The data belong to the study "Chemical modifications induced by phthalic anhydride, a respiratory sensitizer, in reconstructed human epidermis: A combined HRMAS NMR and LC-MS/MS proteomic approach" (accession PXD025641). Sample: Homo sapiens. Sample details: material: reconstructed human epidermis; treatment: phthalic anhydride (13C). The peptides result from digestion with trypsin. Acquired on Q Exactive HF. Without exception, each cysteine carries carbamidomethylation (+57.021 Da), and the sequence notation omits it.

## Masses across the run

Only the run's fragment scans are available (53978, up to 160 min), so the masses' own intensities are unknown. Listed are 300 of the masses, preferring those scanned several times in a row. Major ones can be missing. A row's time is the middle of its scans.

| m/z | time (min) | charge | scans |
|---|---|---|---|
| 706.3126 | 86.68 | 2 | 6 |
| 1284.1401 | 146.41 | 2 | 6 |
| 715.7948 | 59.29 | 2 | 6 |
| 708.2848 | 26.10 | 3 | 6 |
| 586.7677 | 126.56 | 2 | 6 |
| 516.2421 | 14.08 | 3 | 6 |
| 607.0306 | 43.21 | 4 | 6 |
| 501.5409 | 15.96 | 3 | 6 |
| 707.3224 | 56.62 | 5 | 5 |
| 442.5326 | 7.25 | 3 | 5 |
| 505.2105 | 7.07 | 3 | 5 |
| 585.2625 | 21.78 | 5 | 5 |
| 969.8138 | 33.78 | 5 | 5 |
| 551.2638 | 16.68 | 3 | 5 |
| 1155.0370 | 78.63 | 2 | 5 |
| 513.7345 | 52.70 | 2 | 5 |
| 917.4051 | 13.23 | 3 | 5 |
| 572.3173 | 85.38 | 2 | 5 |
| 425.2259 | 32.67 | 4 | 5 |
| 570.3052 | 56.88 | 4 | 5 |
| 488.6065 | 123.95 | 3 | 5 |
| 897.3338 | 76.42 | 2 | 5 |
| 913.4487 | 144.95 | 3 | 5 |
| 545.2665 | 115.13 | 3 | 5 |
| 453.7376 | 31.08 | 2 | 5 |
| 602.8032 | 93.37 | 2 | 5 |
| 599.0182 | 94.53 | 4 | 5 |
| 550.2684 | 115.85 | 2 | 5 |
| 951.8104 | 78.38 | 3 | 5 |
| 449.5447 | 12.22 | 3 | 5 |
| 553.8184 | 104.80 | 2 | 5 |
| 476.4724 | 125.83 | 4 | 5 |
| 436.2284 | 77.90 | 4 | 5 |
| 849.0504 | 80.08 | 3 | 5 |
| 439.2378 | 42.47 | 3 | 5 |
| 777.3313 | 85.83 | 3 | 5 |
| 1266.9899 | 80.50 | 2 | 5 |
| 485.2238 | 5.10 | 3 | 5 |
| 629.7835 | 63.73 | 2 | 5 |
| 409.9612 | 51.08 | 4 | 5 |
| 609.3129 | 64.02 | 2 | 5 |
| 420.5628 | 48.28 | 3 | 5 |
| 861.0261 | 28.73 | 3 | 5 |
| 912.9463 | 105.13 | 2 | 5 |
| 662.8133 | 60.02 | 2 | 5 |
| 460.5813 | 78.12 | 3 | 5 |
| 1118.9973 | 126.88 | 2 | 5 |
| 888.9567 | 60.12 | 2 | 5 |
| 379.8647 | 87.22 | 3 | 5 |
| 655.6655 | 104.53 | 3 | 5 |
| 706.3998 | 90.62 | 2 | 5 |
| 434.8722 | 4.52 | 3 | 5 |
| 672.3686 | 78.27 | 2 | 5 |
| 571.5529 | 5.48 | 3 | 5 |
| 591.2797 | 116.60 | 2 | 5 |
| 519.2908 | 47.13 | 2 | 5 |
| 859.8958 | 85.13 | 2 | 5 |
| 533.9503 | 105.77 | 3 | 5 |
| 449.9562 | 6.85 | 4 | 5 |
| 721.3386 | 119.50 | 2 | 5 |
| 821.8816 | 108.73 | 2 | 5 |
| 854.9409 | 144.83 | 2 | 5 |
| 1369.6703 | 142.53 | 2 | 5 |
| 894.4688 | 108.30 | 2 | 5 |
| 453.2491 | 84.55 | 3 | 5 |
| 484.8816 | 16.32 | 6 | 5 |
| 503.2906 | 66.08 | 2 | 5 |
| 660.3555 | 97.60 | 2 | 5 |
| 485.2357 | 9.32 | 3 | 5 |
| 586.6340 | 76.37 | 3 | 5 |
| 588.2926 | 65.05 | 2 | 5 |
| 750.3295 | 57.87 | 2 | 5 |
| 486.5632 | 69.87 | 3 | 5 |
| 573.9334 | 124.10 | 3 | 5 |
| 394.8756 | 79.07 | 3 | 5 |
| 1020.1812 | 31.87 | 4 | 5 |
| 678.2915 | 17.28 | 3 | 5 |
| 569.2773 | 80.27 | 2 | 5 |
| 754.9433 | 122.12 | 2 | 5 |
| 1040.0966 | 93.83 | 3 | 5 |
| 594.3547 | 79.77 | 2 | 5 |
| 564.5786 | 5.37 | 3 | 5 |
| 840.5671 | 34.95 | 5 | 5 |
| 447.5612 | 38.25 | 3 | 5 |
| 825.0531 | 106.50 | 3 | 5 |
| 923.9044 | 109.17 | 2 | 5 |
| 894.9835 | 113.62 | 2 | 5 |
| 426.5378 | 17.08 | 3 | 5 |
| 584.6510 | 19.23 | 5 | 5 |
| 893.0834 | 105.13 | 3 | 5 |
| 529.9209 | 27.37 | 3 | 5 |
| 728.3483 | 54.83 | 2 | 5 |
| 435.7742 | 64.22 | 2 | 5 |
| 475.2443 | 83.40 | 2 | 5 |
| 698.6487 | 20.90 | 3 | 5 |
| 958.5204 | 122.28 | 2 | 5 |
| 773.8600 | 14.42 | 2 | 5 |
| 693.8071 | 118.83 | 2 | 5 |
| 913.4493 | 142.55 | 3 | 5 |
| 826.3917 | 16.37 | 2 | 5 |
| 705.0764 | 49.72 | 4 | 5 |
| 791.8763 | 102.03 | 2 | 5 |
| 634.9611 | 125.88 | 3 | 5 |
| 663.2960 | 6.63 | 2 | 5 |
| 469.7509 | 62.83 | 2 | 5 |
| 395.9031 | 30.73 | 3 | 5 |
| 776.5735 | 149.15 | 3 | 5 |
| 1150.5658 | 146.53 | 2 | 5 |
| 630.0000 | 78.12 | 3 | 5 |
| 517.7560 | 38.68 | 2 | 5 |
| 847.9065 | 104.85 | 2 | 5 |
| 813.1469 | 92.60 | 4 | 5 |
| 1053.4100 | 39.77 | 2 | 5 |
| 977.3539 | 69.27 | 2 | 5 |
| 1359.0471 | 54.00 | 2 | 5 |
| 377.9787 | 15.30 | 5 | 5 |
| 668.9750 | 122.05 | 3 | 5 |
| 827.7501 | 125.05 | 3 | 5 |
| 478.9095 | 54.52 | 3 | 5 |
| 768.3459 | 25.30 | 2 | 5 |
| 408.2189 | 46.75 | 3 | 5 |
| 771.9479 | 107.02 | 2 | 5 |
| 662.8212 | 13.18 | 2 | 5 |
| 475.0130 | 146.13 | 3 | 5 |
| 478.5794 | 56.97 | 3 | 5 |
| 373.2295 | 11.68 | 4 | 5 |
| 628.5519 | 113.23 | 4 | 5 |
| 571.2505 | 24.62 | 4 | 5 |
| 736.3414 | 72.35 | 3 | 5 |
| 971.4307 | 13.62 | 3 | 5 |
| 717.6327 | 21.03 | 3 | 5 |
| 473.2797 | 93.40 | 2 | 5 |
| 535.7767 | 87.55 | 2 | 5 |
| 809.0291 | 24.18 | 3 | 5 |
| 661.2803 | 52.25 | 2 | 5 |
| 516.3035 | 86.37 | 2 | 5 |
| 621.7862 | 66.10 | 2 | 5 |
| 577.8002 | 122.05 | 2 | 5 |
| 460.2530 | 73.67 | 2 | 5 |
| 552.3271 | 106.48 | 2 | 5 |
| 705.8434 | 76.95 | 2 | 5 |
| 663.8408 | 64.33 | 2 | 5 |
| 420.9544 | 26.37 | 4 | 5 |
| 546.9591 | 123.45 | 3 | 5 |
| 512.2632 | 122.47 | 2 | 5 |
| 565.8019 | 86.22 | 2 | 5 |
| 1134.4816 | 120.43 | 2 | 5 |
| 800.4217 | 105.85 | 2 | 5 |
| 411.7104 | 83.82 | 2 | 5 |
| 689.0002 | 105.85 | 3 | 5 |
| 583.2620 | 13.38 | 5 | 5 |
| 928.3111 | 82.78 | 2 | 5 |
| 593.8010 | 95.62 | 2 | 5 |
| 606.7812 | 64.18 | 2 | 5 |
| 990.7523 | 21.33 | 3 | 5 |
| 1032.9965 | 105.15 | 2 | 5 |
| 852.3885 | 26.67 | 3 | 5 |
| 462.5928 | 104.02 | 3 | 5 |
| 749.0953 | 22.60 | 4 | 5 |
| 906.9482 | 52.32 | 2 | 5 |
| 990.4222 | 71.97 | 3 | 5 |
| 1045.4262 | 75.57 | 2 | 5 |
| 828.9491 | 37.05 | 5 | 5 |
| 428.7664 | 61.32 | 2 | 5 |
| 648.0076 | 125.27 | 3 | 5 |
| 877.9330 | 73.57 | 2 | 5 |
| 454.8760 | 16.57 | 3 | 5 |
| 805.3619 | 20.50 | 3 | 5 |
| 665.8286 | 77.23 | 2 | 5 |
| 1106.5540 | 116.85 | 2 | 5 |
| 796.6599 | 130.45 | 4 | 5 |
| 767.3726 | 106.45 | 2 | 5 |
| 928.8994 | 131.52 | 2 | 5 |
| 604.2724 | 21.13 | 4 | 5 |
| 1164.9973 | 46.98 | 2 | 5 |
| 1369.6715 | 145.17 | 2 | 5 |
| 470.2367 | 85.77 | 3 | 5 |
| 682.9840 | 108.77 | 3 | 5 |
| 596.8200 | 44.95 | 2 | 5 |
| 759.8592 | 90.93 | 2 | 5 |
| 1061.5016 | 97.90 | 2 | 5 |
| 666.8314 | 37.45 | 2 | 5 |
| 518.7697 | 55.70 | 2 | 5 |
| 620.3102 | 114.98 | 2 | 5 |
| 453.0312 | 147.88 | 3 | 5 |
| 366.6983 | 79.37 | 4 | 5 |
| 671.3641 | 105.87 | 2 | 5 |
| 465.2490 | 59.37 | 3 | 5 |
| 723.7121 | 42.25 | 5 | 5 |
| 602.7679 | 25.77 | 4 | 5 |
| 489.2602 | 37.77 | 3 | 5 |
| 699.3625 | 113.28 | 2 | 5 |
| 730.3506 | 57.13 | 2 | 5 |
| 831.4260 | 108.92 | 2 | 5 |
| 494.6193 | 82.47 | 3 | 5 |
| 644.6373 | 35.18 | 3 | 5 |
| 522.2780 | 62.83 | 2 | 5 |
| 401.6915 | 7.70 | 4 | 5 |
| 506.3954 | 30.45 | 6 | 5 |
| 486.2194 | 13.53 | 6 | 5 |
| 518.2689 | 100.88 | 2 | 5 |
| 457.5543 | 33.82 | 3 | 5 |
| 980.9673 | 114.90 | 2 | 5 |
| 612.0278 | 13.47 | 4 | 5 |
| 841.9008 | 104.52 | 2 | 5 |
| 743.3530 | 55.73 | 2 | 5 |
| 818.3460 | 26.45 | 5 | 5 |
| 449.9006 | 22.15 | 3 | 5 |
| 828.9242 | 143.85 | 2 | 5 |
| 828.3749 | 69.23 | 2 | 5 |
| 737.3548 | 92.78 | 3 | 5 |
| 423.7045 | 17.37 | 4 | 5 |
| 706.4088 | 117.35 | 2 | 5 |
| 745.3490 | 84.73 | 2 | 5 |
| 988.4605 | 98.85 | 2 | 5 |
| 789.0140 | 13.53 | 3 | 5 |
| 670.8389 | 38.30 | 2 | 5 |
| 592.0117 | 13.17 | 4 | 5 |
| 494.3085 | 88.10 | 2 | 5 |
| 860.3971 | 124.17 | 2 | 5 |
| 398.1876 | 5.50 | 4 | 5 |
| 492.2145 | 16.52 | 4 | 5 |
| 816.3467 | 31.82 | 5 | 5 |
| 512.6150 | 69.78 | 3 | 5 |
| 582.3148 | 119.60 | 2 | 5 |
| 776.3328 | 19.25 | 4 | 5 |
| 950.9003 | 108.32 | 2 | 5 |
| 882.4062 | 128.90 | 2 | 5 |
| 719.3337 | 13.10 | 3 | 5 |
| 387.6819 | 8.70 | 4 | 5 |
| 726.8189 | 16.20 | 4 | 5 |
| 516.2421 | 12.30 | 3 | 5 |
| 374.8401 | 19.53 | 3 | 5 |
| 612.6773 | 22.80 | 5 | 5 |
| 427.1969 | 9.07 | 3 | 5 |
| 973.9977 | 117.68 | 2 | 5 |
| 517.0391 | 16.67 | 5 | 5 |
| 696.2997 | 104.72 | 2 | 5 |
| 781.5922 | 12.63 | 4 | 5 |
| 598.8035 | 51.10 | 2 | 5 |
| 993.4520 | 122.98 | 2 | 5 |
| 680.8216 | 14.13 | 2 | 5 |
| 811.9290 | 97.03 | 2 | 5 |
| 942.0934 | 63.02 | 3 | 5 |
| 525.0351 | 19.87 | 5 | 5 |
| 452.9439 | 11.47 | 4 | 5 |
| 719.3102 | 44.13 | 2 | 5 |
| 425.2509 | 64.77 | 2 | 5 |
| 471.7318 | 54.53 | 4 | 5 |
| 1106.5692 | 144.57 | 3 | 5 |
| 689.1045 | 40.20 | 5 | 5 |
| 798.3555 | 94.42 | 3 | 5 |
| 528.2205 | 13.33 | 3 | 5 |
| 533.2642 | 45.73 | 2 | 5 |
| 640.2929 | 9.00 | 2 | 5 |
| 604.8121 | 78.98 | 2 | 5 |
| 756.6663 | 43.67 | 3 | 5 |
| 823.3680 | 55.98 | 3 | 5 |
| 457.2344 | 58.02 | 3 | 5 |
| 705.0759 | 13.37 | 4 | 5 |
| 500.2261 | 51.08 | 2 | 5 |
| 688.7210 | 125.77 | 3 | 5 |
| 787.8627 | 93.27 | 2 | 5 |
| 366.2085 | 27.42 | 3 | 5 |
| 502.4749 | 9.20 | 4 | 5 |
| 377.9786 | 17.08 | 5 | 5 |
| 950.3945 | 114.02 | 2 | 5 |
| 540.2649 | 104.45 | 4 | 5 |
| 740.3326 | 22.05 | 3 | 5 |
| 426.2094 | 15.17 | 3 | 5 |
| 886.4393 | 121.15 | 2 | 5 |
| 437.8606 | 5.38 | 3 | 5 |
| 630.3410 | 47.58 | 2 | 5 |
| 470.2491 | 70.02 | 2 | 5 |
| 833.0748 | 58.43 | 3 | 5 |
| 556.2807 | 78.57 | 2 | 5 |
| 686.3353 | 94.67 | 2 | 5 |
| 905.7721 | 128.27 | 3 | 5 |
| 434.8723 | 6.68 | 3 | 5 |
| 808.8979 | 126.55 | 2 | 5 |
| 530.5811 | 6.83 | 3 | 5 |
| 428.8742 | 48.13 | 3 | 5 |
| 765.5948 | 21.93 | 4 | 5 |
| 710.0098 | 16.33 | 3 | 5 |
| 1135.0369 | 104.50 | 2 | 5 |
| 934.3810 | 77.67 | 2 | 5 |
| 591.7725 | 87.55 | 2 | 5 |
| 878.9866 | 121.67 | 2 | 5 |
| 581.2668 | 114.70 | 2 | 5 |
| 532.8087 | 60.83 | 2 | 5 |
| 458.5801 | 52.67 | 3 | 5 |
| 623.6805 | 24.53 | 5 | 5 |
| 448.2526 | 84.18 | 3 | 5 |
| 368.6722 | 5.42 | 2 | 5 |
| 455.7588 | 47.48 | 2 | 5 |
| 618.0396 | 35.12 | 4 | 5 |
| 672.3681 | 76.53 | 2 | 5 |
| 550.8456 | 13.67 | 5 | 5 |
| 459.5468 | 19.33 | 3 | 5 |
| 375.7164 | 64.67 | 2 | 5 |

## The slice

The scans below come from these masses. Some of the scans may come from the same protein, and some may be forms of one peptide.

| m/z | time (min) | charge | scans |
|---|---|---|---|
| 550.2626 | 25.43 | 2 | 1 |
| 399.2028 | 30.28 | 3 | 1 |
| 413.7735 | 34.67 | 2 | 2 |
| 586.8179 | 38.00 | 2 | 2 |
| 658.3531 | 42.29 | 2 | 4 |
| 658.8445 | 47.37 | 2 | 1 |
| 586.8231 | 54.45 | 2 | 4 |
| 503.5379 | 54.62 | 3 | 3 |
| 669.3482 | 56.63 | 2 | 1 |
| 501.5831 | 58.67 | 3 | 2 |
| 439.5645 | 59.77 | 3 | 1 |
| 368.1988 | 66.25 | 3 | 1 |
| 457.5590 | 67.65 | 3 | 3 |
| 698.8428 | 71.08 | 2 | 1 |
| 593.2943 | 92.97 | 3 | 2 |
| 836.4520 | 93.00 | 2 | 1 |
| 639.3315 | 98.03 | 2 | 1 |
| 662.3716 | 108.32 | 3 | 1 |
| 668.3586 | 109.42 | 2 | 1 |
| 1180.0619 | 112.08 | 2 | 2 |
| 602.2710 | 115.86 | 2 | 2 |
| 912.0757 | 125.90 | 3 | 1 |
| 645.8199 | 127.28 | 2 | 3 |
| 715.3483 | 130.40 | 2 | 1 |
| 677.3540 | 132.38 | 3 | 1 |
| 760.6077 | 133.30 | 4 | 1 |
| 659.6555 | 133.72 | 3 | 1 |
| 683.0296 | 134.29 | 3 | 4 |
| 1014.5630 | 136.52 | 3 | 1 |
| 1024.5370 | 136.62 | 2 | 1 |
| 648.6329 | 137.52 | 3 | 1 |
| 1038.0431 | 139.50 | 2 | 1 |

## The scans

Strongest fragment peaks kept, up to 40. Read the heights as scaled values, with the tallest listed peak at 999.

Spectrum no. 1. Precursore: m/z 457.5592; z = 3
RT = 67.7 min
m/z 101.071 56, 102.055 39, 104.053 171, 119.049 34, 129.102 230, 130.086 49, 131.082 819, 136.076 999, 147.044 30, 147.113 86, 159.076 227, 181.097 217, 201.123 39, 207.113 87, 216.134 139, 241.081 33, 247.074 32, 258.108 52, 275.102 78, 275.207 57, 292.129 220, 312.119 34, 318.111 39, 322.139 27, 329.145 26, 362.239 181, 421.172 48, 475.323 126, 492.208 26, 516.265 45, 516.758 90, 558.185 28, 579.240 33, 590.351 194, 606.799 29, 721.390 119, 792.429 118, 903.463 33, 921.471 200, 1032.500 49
Hits:
- SAYQEAMDISKK	99%
Fragment matches:
ion	m/z
imm. Y	136.076
a2	131.082
y1-H2O	129.102
b2	159.076
internal YQ	292.129
y8	921.471
y5	590.351
y3	362.239
imm. M	104.053
internal SK	216.134
y4	475.323
y6	721.390
y7	792.429
y9-NH3 2+	516.758
y1	147.113
y2	275.207
imm. Q	101.071
internal QE	258.108
y1-NH3	130.086
y9-NH3	1032.500
internal YQE	421.172
y9-H2O 2+	516.265
internal AMD	318.111
internal IS	201.123
imm. E	102.055
y8-H2O	903.463
b5	579.240
internal MD	247.074
y10 2+	606.799
b3	322.139
internal AYQE	492.208
internal QEA	329.145

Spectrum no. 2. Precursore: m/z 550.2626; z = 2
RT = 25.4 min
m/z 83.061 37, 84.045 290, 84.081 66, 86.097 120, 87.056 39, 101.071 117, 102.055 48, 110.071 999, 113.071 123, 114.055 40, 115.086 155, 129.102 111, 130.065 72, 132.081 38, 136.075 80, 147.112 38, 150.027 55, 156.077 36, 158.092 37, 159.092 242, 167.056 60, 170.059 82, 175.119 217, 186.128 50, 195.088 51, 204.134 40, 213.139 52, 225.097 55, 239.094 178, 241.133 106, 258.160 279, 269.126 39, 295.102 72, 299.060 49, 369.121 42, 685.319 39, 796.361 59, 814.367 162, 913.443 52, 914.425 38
Hits:
- WVENETHGK	99%
Fragment matches:
ion	m/z
imm. H	110.071
imm. E-H2O	84.045
a2	258.160
imm. W	159.092
y7	814.367
y1-H2O	129.102
imm. K-NH3	84.081
y7-H2O	796.361
y8	913.443
internal HG	195.088
imm. E	102.055
y2	204.134
y6	685.319
imm. N	87.056
y1	147.112

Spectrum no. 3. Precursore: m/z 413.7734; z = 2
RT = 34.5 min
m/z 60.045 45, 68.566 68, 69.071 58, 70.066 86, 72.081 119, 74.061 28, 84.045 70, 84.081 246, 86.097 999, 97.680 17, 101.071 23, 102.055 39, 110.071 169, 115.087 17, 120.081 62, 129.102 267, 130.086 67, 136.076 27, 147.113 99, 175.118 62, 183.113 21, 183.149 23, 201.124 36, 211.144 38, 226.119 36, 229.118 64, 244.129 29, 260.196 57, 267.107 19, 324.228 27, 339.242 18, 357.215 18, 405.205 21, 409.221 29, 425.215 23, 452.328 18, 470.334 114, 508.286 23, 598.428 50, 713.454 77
Hits:
- IDKPILK	80%
- something else	20%
Fragment matches:
ion	m/z
imm. L/I	86.097
y1-H2O	129.102
imm. K-NH3	84.081
y4	470.334
y1	147.113
imm. P	70.066
y6	713.454
y1-NH3	130.086
b2	229.118
y2	260.196
y5	598.428
internal PI	211.144
a2	201.124
internal DK	244.129
internal PIL	324.228
internal PI-CO	183.149
b3	357.215

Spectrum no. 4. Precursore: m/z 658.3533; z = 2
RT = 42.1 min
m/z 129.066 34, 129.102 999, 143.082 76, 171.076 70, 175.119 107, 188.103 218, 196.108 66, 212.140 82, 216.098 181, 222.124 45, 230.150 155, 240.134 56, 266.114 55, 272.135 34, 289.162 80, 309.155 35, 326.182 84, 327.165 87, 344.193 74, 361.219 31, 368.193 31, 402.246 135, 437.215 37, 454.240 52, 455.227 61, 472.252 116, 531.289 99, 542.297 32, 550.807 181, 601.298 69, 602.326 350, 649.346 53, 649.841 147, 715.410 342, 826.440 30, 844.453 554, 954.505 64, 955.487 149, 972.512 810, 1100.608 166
Hits:
- NTKQEIAEINR	99%
Fragment matches:
ion	m/z
y8	972.512
y7	844.453
y5	602.326
y6	715.410
a2	188.103
y9 2+	550.807
b2	216.098
y9	1100.608
internal TK	230.150
y8-NH3	955.487
parent-NH3 2+	649.841
y3	402.246
b4	472.252
y1	175.119
y4	531.289
b3-NH3	327.165
b3-H2O	326.182
internal TK-H2O	212.140
y2	289.162
b3	344.193
b5	601.298
y8-H2O	954.505
b4-NH3	455.227
parent-H2O 2+	649.346
b4-H2O	454.240
y2-NH3	272.135
y9-NH3 2+	542.297
y7-H2O	826.440

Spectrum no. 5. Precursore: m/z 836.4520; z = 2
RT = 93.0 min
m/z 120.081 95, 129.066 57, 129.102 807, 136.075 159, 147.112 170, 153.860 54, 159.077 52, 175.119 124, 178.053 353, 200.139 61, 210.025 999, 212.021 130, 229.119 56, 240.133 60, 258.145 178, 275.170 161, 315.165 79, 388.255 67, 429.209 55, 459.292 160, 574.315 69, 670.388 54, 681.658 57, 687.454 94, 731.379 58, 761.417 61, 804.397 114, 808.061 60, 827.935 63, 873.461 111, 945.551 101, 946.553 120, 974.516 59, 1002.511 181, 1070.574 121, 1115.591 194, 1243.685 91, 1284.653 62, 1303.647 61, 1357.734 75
Hits:
- DAKNKLEGLEDALQK	99%
Fragment matches:
ion	m/z
y1-H2O	129.102
y10	1115.591
y9	1002.511
y2-NH3	258.145
y1	147.112
y2	275.170
y4	459.292
y8	873.461
y11	1243.685
b3	315.165
y12	1357.734
y5	574.315
y3	388.255
parent-NH3 2+	827.935
b12	1284.653
b4	429.209
b6	670.388
a2	159.077

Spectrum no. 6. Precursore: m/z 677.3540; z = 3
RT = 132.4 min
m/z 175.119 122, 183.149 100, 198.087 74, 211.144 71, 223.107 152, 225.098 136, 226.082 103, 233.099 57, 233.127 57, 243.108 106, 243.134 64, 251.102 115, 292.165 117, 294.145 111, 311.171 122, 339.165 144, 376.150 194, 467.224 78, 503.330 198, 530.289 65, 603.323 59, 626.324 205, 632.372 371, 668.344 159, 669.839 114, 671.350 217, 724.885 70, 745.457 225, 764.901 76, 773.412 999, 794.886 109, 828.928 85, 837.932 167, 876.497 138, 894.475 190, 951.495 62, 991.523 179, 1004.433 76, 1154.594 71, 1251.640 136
Hits:
- QNLEPLFEQYINN[Ammonia-loss]LRR	30%
- QNLEPLFEQYIN[Ammonia-loss]NLRR	30%
- QNLEPLFEQ[Ammonia-loss]YINNLRR	10%
- something else	30%
Fragment matches under the best match:
ion	m/z
y12 2+	773.412
parent-H2O 3+	671.350
y14 2+	894.475
y13 2+	837.932
y10 2+	668.344
b3-NH3	339.165
b2-H2O	225.098
y1	175.119
b2	243.108
b2-NH3	226.082
internal PL-CO	183.149
y13-H2O 2+	828.928
b4-H2O	467.224
y12-NH3 2+	764.901
internal PL	211.144
y11 2+	724.885
y8 2+	530.289
internal LE	243.134
y15 2+	951.495

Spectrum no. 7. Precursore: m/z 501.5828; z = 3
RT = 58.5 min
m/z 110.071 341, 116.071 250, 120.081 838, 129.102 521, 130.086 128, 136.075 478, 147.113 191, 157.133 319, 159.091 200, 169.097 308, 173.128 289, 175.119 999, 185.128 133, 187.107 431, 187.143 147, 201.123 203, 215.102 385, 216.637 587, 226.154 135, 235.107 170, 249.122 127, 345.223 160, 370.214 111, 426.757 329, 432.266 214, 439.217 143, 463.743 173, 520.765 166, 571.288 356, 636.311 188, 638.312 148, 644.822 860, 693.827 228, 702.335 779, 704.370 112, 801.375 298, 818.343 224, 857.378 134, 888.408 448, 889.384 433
Hits:
- VDFTNHLEDTRR	99%
Fragment matches:
ion	m/z
y1	175.119
y10 2+	644.822
imm. F	120.081
y11 2+	702.335
y3 2+	216.637
a2	187.107
b2	215.102
y9 2+	571.288
imm. H	110.071
y11-NH3 2+	693.827
y3	432.266
y10-NH3 2+	636.311
y7 2+	463.743
y8 2+	520.765
internal FT	249.122

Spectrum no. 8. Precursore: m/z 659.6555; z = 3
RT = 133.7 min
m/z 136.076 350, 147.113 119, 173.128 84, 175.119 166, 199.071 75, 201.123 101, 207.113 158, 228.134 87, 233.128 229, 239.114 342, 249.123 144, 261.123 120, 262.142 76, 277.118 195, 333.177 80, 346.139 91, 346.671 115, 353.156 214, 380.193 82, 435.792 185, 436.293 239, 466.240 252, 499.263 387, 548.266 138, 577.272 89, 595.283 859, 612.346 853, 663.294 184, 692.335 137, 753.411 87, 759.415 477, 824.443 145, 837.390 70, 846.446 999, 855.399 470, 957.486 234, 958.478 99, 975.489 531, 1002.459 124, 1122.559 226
Hits:
- SLVVSWSPPAGDWEQYR	80%
- something else	20%
Fragment matches:
ion	m/z
y4	595.283
imm. Y	136.076
y3	466.240
y1	175.119
b2	201.123
y4-H2O	577.272
a2	173.128

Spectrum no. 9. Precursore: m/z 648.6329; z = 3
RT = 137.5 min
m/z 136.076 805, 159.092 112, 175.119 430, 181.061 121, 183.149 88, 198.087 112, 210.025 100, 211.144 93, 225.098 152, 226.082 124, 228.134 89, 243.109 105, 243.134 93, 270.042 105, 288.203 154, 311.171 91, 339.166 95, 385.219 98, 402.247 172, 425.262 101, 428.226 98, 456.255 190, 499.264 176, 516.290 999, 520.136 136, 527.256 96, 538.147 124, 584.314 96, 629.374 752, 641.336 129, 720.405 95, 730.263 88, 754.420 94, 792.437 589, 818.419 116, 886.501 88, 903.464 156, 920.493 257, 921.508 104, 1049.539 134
Hits:
- QNLEPLFEQYINNLR, carrying an iron(III) ion in place of three protons (+52.911 Da) at an undetermined site	90%
Fragment matches:
ion	m/z
y4	516.290
imm. Y	136.076
y5	629.374
y6	792.437
y1	175.119
y7	920.493
y4-NH3	499.264
y3	402.247
y7-NH3	903.464
y2	288.203
b2-H2O	225.098
b4-H2O	520.136
y8	1049.539
b4	538.147
b2-NH3	226.082
b2	243.109
y3-NH3	385.219
b3-NH3	339.166
internal PL	211.144
internal NL	228.134
internal PL-CO	183.149

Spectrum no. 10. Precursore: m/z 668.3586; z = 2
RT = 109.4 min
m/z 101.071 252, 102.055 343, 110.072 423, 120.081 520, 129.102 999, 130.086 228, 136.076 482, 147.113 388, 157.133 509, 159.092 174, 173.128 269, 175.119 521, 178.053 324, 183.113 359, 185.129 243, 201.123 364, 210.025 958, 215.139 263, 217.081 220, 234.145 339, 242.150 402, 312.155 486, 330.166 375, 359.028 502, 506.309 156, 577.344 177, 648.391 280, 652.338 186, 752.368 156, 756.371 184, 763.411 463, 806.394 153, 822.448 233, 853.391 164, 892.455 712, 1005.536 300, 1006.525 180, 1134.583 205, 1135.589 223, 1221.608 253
Hits:
- ISEIEDAAFLAR at M+1	90%
Fragment matches:
ion	m/z
y8	892.455
y1	175.119
imm. F	120.081
b3-H2O	312.155
y7	763.411
b3	330.166
b2	201.123
b2-H2O	183.113
imm. E	102.055
y9	1005.536
y6	648.391
a2	173.128
y11	1221.608
y10 13C	1135.589
y10	1134.583
y5	577.344
y4	506.309

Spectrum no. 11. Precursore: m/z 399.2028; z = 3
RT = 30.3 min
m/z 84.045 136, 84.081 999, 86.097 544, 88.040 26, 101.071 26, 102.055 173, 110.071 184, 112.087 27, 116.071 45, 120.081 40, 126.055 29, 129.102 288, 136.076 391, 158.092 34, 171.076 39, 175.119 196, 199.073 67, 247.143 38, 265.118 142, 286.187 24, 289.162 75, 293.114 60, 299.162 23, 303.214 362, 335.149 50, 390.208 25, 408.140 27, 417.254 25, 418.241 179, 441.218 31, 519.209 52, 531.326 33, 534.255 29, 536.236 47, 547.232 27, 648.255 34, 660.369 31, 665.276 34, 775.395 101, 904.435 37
Hits:
- KYEDEIN[Deamidated]KR	99%
Fragment matches:
ion	m/z
imm. K-NH3	84.081
imm. L/I	86.097
imm. Y	136.076
y2	303.214
y1	175.119
y3	418.241
imm. E	102.055
internal YE-CO	265.118
imm. E-H2O	84.045
y6	775.395
internal YE	293.114
b4-NH3	519.209
b4	536.236
y7	904.435
b5	665.276
y1-NH3	158.092
b5-NH3	648.255
y4	531.326
y5	660.369
y8 2+	534.255
internal YED	408.140
imm. R-NH3	112.087
imm. D	88.040
y2-NH3	286.187

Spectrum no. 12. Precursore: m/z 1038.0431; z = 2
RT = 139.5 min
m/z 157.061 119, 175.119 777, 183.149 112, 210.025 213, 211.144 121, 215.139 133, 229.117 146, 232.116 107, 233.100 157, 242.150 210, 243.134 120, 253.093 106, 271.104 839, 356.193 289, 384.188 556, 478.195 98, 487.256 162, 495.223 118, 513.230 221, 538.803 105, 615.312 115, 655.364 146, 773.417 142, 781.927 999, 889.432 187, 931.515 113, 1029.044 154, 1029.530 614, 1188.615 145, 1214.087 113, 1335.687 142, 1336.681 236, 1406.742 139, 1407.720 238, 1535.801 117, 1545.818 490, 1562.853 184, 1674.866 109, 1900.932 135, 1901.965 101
Hits:
- [Formyl]-QNLEPLFEQYINNLRR	40%
- something else	60%
Fragment matches:
ion	m/z
y12 2+	781.927
b2	271.104
y1	175.119
parent-NH3 2+	1029.530
b3	384.188
y12-NH3	1545.818
a3	356.193
b4	513.230
y12	1562.853
internal EPLF	487.256
parent-H2O 2+	1029.044
y5-NH3	655.364
y9-NH3	1188.615
y10-NH3	1335.687
y12-NH3 2+	773.417
internal LE-CO	215.139
internal PL	211.144
internal LE	243.134
b1	157.061
b4-H2O	495.223
internal PLFEQ	615.312
y7-NH3	931.515
internal PL-CO	183.149
y13-NH3	1674.866
b2-H2O	253.093
y8 2+	538.803

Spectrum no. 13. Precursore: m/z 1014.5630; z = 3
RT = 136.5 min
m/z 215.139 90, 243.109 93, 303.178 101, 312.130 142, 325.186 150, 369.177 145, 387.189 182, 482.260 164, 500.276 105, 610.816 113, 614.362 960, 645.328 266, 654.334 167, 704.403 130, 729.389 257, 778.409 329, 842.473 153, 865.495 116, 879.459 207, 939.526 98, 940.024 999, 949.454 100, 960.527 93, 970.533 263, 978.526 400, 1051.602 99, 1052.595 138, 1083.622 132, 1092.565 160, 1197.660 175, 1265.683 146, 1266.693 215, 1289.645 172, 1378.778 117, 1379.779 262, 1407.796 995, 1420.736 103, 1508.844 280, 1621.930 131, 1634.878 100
Hits:
- DPKISTSLPVLDLIDAIQPGSINYDLLK at M+3	40%
- something else	60%
Fragment matches:
ion	m/z
b13	1379.779
b7	729.389
b12	1266.693
b8	842.473
b9	939.526
b18 2+	960.527

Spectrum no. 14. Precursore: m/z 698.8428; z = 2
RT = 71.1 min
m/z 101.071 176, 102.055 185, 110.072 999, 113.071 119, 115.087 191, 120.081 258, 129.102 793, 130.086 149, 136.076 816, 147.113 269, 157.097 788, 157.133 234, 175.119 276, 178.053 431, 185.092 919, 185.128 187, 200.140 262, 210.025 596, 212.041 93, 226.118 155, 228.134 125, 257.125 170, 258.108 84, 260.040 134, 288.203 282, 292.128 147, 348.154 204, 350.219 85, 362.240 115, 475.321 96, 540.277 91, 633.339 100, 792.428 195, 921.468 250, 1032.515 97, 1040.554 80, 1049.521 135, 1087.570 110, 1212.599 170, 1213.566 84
Relative to scan 1, this peptide measures about 26.02 Da heavier. The peaks in common include that scan's y1, y3, y4, y7 and y8. Shifted by that mass: that scan's b2 to 185.092, b3 to 348.154.
Hits:
- [Delta:H(2)C(2)]-SAYQEAMDISKK	65%
- something else	35%
Fragment matches:
ion	m/z
b2	185.092
imm. Y	136.076
y1-H2O	129.102
a2	157.097
y1	147.113
y8	921.468
b3	348.154
y7	792.428
imm. E	102.055
imm. Q	101.071
y10	1212.599
y1-NH3	130.086
y9	1049.521
y3	362.240
y9-NH3	1032.515
y4	475.321

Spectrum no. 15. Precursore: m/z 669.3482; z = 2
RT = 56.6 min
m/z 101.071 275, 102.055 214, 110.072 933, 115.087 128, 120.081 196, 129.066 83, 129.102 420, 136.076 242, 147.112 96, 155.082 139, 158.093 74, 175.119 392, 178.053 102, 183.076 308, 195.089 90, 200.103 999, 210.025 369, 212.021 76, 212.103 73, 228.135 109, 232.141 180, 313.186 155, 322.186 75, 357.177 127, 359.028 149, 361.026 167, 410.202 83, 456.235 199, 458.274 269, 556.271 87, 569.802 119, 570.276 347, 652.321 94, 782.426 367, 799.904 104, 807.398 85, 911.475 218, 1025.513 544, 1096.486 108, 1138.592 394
Hits:
- AQLNELVNSHGR	99%
Fragment matches:
ion	m/z
b2	200.103
imm. H	110.072
y9	1025.513
y10	1138.592
y1	175.119
y7	782.426
y5	570.276
b2-NH3	183.076
imm. Q	101.071
y8	911.475
imm. E	102.055
y4	456.235
y2	232.141
b3	313.186
internal LNE	357.177
y10 2+	569.802
internal LN	228.135
internal HG	195.089
b5	556.271
b4-NH3	410.202
y1-NH3	158.093

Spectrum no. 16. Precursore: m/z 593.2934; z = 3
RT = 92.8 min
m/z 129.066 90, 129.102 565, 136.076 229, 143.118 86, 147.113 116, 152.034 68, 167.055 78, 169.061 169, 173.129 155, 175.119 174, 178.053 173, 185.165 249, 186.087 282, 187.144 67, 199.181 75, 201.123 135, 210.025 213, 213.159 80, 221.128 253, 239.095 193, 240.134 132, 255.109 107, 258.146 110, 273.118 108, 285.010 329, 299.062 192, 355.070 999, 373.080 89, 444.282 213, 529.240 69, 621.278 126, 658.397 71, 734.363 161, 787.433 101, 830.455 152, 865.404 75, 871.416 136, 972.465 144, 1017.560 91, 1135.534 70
Hits:
- GQSLGSLYTHLQGCTR	99%
Fragment matches:
ion	m/z
b2	186.087
imm. Y	136.076
y1	175.119
b2-NH3	169.061
y6	734.363
y8	972.465
y7	871.416
internal SLG-H2O	240.134
y5	621.278
internal SLG	258.146
b3	273.118
b3-H2O	255.109
y9	1135.534

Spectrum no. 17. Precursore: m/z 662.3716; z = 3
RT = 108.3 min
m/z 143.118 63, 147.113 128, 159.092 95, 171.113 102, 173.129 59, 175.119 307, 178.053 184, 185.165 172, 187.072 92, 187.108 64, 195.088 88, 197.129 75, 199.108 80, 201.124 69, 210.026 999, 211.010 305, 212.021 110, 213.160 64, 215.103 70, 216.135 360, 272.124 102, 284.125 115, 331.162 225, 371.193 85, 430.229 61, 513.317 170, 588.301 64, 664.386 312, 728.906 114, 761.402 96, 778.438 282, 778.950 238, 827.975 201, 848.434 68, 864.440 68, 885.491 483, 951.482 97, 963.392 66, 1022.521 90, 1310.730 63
Hits:
- SKDVVEPLLRPQWYVR	90%
Fragment matches:
ion	m/z
y14 2+	885.491
b2	216.135
y10 2+	664.386
y1	175.119
y12 2+	778.438
b3	331.162
y13 2+	827.975
y11 2+	728.906
imm. W	159.092
b2-NH3	199.108
internal DV	215.103
y6	848.434
internal DV-CO	187.108
y10-NH3	1310.730
b4	430.229

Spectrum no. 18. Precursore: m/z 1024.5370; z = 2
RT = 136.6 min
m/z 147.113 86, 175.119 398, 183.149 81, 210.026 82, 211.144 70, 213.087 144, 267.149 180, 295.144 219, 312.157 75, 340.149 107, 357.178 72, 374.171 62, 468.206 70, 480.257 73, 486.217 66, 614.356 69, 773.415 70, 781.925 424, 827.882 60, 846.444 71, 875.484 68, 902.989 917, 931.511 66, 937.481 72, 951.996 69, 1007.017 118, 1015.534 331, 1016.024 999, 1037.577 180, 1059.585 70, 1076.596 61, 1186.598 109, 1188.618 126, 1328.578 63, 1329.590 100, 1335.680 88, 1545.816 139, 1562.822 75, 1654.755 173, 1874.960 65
Hits:
- QN[Deamidated]LEPLFEQYINNLRR	75%
- Q[Deamidated]NLEPLFEQYINNLRR	10%
- something else	15%
Fragment matches under the best match:
ion	m/z
parent-NH3 2+	1016.024
y14 2+	902.989
y12 2+	781.925
y1	175.119
parent-H2O 2+	1015.534
y12-NH3	1545.816
y9-NH3	1188.618
b3-NH3	340.149
y10-NH3	1335.680
internal PL-CO	183.149
y12	1562.822
b15 2+	937.481
b3	357.178
y13 2+	846.444
y12-NH3 2+	773.415
internal PL	211.144
y8-NH3	1059.585
b4-H2O	468.206
y15-NH3 2+	951.996
y7-NH3	931.511
b4	486.217
y8	1076.596

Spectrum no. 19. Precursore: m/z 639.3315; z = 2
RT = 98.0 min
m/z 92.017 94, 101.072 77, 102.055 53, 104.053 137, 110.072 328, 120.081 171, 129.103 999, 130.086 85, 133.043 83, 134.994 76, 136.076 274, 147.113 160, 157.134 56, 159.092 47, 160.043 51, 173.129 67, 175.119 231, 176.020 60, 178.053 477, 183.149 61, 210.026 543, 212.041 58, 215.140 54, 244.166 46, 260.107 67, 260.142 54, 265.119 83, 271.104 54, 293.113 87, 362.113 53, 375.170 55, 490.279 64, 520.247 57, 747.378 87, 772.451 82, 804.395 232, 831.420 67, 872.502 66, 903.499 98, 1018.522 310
Hits:
- MKDMELELLR	90%
Fragment matches:
ion	m/z
y8	1018.522
y1	175.119
imm. M	104.053
y7	903.499
y6	772.451
b3	375.170
b2	260.142
imm. E	102.055

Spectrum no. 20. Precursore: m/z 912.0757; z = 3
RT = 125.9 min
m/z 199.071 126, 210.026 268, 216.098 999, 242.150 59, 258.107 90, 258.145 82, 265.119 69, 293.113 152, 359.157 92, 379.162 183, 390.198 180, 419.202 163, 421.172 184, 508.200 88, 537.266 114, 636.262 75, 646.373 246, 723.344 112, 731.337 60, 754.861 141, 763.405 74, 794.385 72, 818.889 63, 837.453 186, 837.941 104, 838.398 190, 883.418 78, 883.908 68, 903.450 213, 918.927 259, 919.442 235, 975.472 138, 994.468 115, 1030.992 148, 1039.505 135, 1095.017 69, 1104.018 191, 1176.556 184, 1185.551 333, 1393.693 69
Hits: not identified

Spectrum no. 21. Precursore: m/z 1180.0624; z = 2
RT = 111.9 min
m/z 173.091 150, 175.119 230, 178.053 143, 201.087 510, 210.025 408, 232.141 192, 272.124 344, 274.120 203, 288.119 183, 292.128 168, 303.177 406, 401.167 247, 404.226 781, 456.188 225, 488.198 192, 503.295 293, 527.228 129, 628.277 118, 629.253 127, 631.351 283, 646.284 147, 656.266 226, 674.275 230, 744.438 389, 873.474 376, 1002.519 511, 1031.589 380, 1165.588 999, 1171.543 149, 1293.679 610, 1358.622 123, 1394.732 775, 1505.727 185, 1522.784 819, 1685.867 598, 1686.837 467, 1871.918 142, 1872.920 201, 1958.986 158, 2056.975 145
Hits:
- AEAESWYQTKYEELQVTAGR	99%
Fragment matches:
ion	m/z
y10	1165.588
y13	1522.784
y4	404.226
y12	1394.732
y11	1293.679
y14	1685.867
y9	1002.519
b2	201.087
y3	303.177
y7	744.438
y8	873.474
b3	272.124
y5	503.295
y6	631.351
b4	401.167
b6	674.275
y1	175.119
b6-H2O	656.266
internal SW	274.120
y15 13C	1872.920
y2	232.141
b5	488.198
internal AES	288.119
internal YQ	292.128
y16	1958.986
a2	173.091
parent-NH3 2+	1171.543
a6	646.284
b17	2056.975
y15	1871.918

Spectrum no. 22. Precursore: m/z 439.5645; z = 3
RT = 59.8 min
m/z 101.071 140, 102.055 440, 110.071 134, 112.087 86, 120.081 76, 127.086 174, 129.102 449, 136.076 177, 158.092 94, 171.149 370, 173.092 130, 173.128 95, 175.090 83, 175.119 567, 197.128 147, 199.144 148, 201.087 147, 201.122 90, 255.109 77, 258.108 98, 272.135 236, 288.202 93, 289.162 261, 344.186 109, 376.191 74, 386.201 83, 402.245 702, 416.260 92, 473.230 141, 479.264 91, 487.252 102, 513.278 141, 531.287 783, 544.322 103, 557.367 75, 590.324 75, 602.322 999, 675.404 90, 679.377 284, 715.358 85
Against scan 4, this peptide measures about 0.98 Da heavier. Recurring here: that scan's y1, y2, y3, y4 and y5. Shifted by that mass: scan 4's b4 to 473.230.
Hits:
- N[Deamidated]TKQEIAEINR	80%
- NTKQ[Deamidated]EIAEINR	15%
Fragment matches under the best match:
ion	m/z
y5	602.322
y4	531.287
y3	402.245
y1	175.119
imm. E	102.055
y2	289.162
y2-NH3	272.135
internal AE	201.087
y4-H2O	513.278
b4	473.230
imm. Q	101.071
b3 2+	173.092
internal TKQE	487.252
internal QE	258.108
y1-NH3	158.092
imm. R-NH3	112.087
b6	715.358
internal KQE	386.201

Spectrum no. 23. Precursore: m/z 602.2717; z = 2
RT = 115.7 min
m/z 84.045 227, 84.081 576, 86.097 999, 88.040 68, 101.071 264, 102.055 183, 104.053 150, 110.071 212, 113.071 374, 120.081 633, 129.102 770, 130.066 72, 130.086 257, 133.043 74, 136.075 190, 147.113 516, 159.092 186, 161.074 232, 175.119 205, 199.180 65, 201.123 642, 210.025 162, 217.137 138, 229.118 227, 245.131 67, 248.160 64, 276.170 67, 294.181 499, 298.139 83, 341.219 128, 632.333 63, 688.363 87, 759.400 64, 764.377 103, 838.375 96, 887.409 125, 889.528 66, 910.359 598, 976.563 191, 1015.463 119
Hits:
- GMQDLVEDFK with a sodium ion in place of a proton (+21.982 Da) (unlocalised)	40%
- something else	60%
Fragment matches:
ion	m/z
imm. L/I	86.097
y1-H2O	129.102
internal VE-CO	201.123
imm. F	120.081
b8	910.359
imm. K-NH3	84.081
y1	147.113
y2	294.181
imm. Q	101.071
y1-NH3	130.086
a2	161.074
internal VE	229.118
imm. E-H2O	84.045
imm. E	102.055
imm. M	104.053
y7	887.409
y8	1015.463
imm. D	88.040
y2-H2O	276.170

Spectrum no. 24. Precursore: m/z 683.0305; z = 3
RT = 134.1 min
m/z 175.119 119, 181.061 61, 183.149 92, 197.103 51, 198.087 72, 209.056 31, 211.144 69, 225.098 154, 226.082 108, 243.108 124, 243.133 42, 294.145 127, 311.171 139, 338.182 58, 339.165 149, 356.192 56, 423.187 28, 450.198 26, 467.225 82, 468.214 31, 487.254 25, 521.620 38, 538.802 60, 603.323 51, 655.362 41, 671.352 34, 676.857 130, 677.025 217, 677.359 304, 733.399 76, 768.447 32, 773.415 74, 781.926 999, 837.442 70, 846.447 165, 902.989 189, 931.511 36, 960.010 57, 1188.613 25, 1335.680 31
Hits:
- QNLEPLFEQYINNLRR	99%
Fragment matches:
ion	m/z
y12 2+	781.926
parent-NH3 3+	677.359
parent-H2O 3+	677.025
y14 2+	902.989
y13 2+	846.447
b2-H2O	225.098
b3-NH3	339.165
y10 2+	676.857
b2	243.108
y1	175.119
b2-NH3	226.082
internal PL-CO	183.149
b4-H2O	467.225
y11 2+	733.399
y12-NH3 2+	773.415
y13-H2O 2+	837.442
internal PL	211.144
y8 2+	538.802
b3-H2O	338.182
y15 2+	960.010
b3	356.192
y9 2+	603.323
internal LE	243.133
y5-NH3	655.362
y7-NH3	931.511
y6-NH3	768.447
y10-NH3	1335.680
b4-NH3	468.214
y9-NH3	1188.613
internal EPLF	487.254

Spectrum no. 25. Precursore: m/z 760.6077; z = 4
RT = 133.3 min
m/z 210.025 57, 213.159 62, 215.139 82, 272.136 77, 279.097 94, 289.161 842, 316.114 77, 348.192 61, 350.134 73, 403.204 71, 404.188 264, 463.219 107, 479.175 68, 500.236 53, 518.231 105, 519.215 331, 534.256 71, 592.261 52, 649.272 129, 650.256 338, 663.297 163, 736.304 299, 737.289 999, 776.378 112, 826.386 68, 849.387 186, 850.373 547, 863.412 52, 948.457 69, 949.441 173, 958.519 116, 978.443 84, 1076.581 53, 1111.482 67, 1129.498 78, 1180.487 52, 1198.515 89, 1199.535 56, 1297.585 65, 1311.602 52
Hits:
- ALYDAELSQMQTHISDTSVVLSMDN[Deamidated]NR	98%
Fragment matches:
ion	m/z
y6	737.289
y2	289.161
y7	850.373
y5	650.256
y4	519.215
y3	404.188
y8	949.441
b6	663.297
b7	776.378
b4	463.219
internal YD	279.097
y2-NH3	272.136
internal DAE	316.114
internal YDA	350.134
b5	534.256
internal YDAE	479.175
internal VL	213.159
b3	348.192
b8	863.412

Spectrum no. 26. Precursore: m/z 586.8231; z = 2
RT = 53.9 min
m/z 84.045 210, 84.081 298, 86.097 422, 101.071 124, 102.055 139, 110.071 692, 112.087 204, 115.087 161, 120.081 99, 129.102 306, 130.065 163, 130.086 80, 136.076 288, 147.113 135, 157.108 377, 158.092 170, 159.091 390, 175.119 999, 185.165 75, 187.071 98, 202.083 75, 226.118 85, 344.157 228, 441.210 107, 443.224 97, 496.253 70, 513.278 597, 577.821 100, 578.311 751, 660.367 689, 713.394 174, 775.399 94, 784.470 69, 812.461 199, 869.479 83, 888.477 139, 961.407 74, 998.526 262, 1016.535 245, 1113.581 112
Hits:
- RQLDSIVGER	99%
Fragment matches:
ion	m/z
y1	175.119
parent-NH3 2+	578.311
y6	660.367
b4	513.278
imm. L/I	86.097
y1-H2O	157.108
b9	998.526
y9	1016.535
y3-NH3	344.157
imm. E-H2O	84.045
imm. R-NH3	112.087
b7	812.461
b6	713.394
y1-NH3	158.092
imm. E	102.055
y8	888.477
imm. Q	101.071
parent-H2O 2+	577.821
internal GE	187.071
y4-NH3	443.224
y7	775.399
b8	869.479
b4-NH3	496.253
a7	784.470

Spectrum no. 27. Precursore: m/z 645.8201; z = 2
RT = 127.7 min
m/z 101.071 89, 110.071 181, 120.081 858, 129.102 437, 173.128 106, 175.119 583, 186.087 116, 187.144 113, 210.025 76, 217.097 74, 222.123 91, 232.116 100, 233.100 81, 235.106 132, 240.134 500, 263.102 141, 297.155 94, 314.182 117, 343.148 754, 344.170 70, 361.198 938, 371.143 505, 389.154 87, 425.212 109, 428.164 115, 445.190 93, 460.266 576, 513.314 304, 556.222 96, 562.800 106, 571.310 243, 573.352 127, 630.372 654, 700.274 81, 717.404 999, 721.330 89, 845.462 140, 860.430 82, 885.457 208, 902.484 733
Hits:
- EDLESSGLQR[Deamidated]R	95%
Fragment matches:
ion	m/z
y6	717.404
y5	630.372
y1	175.119
y3	460.266
y4	573.352
b5-H2O	556.222
imm. Q	101.071
b7-H2O	700.274

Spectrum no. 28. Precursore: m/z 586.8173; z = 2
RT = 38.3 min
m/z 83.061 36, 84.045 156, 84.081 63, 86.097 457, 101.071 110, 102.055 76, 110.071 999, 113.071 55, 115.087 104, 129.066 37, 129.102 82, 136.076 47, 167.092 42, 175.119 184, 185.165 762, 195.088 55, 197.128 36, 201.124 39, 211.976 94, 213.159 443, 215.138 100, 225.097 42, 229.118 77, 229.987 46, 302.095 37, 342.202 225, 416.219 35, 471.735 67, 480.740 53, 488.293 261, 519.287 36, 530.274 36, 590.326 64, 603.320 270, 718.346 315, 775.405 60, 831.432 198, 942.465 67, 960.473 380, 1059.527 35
Hits:
- LVEIDN[Deamidated]GKQR	99%
Fragment matches:
ion	m/z
a2	185.165
imm. L/I	86.097
b2	213.159
y8	960.473
y6	718.346
y5	603.320
y4	488.293
b3	342.202
y7	831.432
y1	175.119
imm. E-H2O	84.045
imm. Q	101.071
internal VE	229.118
imm. E	102.055
y8-H2O	942.465
y8-H2O 2+	471.735
imm. K-NH3	84.081
y8 2+	480.740
internal VE-CO	201.124
y9 2+	530.274
y7 2+	416.219

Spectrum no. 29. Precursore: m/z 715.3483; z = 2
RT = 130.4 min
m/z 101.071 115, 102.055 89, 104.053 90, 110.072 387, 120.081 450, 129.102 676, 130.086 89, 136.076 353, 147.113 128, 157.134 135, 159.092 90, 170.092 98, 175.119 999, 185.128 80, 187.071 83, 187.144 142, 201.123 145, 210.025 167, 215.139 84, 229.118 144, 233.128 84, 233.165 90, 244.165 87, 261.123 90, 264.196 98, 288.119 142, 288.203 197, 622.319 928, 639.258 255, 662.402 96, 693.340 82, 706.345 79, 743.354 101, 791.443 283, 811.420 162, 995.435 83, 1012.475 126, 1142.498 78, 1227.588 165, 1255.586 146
Hits:
- ADTLTDEINFLR + a sodium ion in place of a proton (+21.982 Da) (site open)	90%
Fragment matches:
ion	m/z
y1	175.119
y10 2+	622.319
imm. F	120.081
y6	791.443
b6	639.258
y2	288.203
a11	1227.588
b11	1255.586
internal TL-CO	187.144
b3	288.119
y8-NH3	1012.475
y5	662.402
imm. E	102.055
internal TL	215.139
b2	187.071
b9	995.435
parent-H2O 2+	706.345
b10	1142.498

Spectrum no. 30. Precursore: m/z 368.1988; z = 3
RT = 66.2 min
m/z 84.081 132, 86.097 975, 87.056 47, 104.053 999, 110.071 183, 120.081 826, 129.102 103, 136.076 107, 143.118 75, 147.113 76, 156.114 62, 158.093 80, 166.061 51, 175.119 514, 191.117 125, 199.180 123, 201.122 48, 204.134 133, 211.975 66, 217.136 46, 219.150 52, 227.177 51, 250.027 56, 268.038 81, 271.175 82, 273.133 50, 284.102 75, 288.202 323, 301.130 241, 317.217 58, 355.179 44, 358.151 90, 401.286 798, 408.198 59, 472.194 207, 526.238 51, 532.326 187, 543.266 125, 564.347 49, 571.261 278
Hits:
- YHGNVMLLR	99%
Fragment matches:
ion	m/z
imm. M	104.053
imm. L/I	86.097
y3	401.286
y1	175.119
y2	288.202
b5	571.261
b2	301.130
b4	472.194
y4	532.326
imm. H	110.071
a5	543.266
internal LL-CO	199.180
imm. Y	136.076
b3	358.151
y2-NH3	271.175
y1-NH3	158.093
b7 2+	408.198
internal LL	227.177
a2	273.133
imm. N	87.056

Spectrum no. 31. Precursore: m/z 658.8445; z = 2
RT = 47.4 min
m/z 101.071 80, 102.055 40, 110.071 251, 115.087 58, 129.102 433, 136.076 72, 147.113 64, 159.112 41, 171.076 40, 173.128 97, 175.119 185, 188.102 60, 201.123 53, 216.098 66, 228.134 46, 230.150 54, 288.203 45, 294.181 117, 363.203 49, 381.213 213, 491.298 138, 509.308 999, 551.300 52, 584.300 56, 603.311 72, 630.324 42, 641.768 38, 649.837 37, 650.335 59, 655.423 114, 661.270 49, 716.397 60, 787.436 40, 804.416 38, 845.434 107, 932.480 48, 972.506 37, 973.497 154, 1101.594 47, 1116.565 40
Against scan 4, the neutral mass is about 0.98 Da heavier. Recurring here: scan 4's b2 and y1. Shifted by that mass: scan 4's y5 to 603.311, y6 to 716.397, y7 to 845.434, y8 to 973.497, y9 to 1101.594.
Hits:
- NTKQEIAEIN[Deamidated]R	95%
Fragment matches:
ion	m/z
y1	175.119
y8	973.497
y7	845.434
imm. Q	101.071
y5	603.311
b2	216.098
y6	716.397
a2	188.102
parent-NH3 2+	650.335
y9 2+	551.300
y9	1101.594
imm. E	102.055
parent-H2O 2+	649.837

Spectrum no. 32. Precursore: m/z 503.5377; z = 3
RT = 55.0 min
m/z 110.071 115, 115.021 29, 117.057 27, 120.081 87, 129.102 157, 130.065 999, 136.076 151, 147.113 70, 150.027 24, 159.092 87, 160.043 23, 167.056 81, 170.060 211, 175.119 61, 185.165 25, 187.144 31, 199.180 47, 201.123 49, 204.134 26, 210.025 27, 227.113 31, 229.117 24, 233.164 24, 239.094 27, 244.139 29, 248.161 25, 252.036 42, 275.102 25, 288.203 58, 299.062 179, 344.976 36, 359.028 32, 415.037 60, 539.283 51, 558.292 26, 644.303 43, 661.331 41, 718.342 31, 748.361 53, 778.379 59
Hits:
- SRAEAESWYQTK and an iron(III) ion in place of three protons (+52.911 Da), position not fixed by the fragments	40%
- something else	60%
Fragment matches:
ion	m/z
y1-H2O	129.102
imm. Y	136.076
imm. W	159.092
y1	147.113
y4	539.283
b2-NH3	227.113
b2	244.139
y2	248.161

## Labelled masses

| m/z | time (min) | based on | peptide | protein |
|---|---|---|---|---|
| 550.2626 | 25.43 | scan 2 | WVENETHGK | SERPINB7 |
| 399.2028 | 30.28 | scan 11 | KYEDEIN[Deamidated]KR | KRT6A (or a close relative) |
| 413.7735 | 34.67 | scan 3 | IDKPILK (uncertain) | RPL8 (or a close relative), if the peptide is right |
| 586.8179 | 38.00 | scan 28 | LVEIDN[Deamidated]GKQR | LMNA |
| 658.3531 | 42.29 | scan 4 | NTKQEIAEINR | KRT6A (or a close relative) |
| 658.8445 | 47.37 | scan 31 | NTKQEIAEIN[Deamidated]R | KRT6A (or a close relative) |
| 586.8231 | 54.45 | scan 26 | RQLDSIVGER | KRT6A (or a close relative) |
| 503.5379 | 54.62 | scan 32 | SRAEAESWYQTK with an iron(III) ion in place of three protons (+52.911 Da) (unlocalised) (only a guess) | KRT6A (or a close relative), if the peptide is right |
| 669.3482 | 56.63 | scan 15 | AQLNELVNSHGR | EVPL |
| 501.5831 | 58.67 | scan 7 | VDFTNHLEDTRR | SERPINB7 |
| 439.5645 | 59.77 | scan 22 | N[Deamidated]TKQEIAEINR (site uncertain) | KRT6A (or a close relative) |
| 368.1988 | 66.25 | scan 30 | YHGNVMLLR | FASN |
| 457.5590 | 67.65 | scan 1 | SAYQEAMDISKK | SFN |
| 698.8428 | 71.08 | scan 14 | [Delta:H(2)C(2)]-SAYQEAMDISKK (uncertain) | SFN, if the peptide is right |
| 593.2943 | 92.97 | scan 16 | GQSLGSLYTHLQGCTR | EVPL |
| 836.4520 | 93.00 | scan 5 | DAKNKLEGLEDALQK | KRT6A (or a close relative) |
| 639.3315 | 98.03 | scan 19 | MKDMELELLR | LAMB3 |
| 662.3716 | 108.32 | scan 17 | SKDVVEPLLRPQWYVR | VARS1 |
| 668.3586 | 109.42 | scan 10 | ISEIEDAAFLAR at M+1 | ERLIN2 (or a close relative) |
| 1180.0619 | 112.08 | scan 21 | AEAESWYQTKYEELQVTAGR | KRT6A (or a close relative) |
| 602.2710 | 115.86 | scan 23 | GMQDLVEDFK plus a sodium ion in place of a proton (+21.982 Da), site not determined (only a guess) | KRT6A (or a close relative), if the peptide is right |
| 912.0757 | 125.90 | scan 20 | unassigned | - |
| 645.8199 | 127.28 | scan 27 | EDLESSGLQR[Deamidated]R | JPT1 |
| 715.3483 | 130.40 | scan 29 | ADTLTDEINFLR + a sodium ion in place of a proton (+21.982 Da) (site open) | KRT6A (or a close relative) |
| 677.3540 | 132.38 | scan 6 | QNLEPLFEQYINN[Ammonia-loss]LRR (only a guess) | KRT6A (or a close relative), if the peptide is right |
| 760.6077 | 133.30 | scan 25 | ALYDAELSQMQTHISDTSVVLSMDN[Deamidated]NR | KRT6A (or a close relative) |
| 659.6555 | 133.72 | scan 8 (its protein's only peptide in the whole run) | SLVVSWSPPAGDWEQYR (uncertain) | PTPRB, if the peptide is right (rests on one peptide) |
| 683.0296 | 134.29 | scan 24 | QNLEPLFEQYINNLRR | KRT6A (or a close relative) |
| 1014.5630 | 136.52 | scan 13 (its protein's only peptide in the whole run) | DPKISTSLPVLDLIDAIQPGSINYDLLK at M+3 (only a guess) | LCP1, if the peptide is right (rests on one peptide) |
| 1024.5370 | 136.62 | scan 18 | QN[Deamidated]LEPLFEQYINNLRR (site uncertain) | KRT6A (or a close relative) |
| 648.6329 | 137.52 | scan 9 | QNLEPLFEQYINNLR + an iron(III) ion in place of three protons (+52.911 Da) (site open) | KRT6A (or a close relative) |
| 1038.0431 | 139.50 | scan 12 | [Formyl]-QNLEPLFEQYINNLRR (only a guess) | KRT6A (or a close relative), if the peptide is right |

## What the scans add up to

- Scans 2 and 7: 2 peptides of Serpin B7 (SERPINB7, O75635). These scans cover residues 129-140 and 145-153 of its 380 residues.
- Scans 4, 5, 9, 11, 18, 21, 22, 24, 25, 26, 29 and 31: 9 peptides of Keratin, type II cytoskeletal 6A (KRT6A, P02538). These scans cover residues 208-232, 252-260, 288-326, 350-369, 376-386 and 422-436 of its 564 residues. Each could also come from a close relative. Scans 6, 12, 23 and 32 may belong here too.
- Scans 15 and 16: 2 peptides of Envoplakin (EVPL, Q92817). These scans cover residues 222-237 and 1275-1286 of its 2033 residues.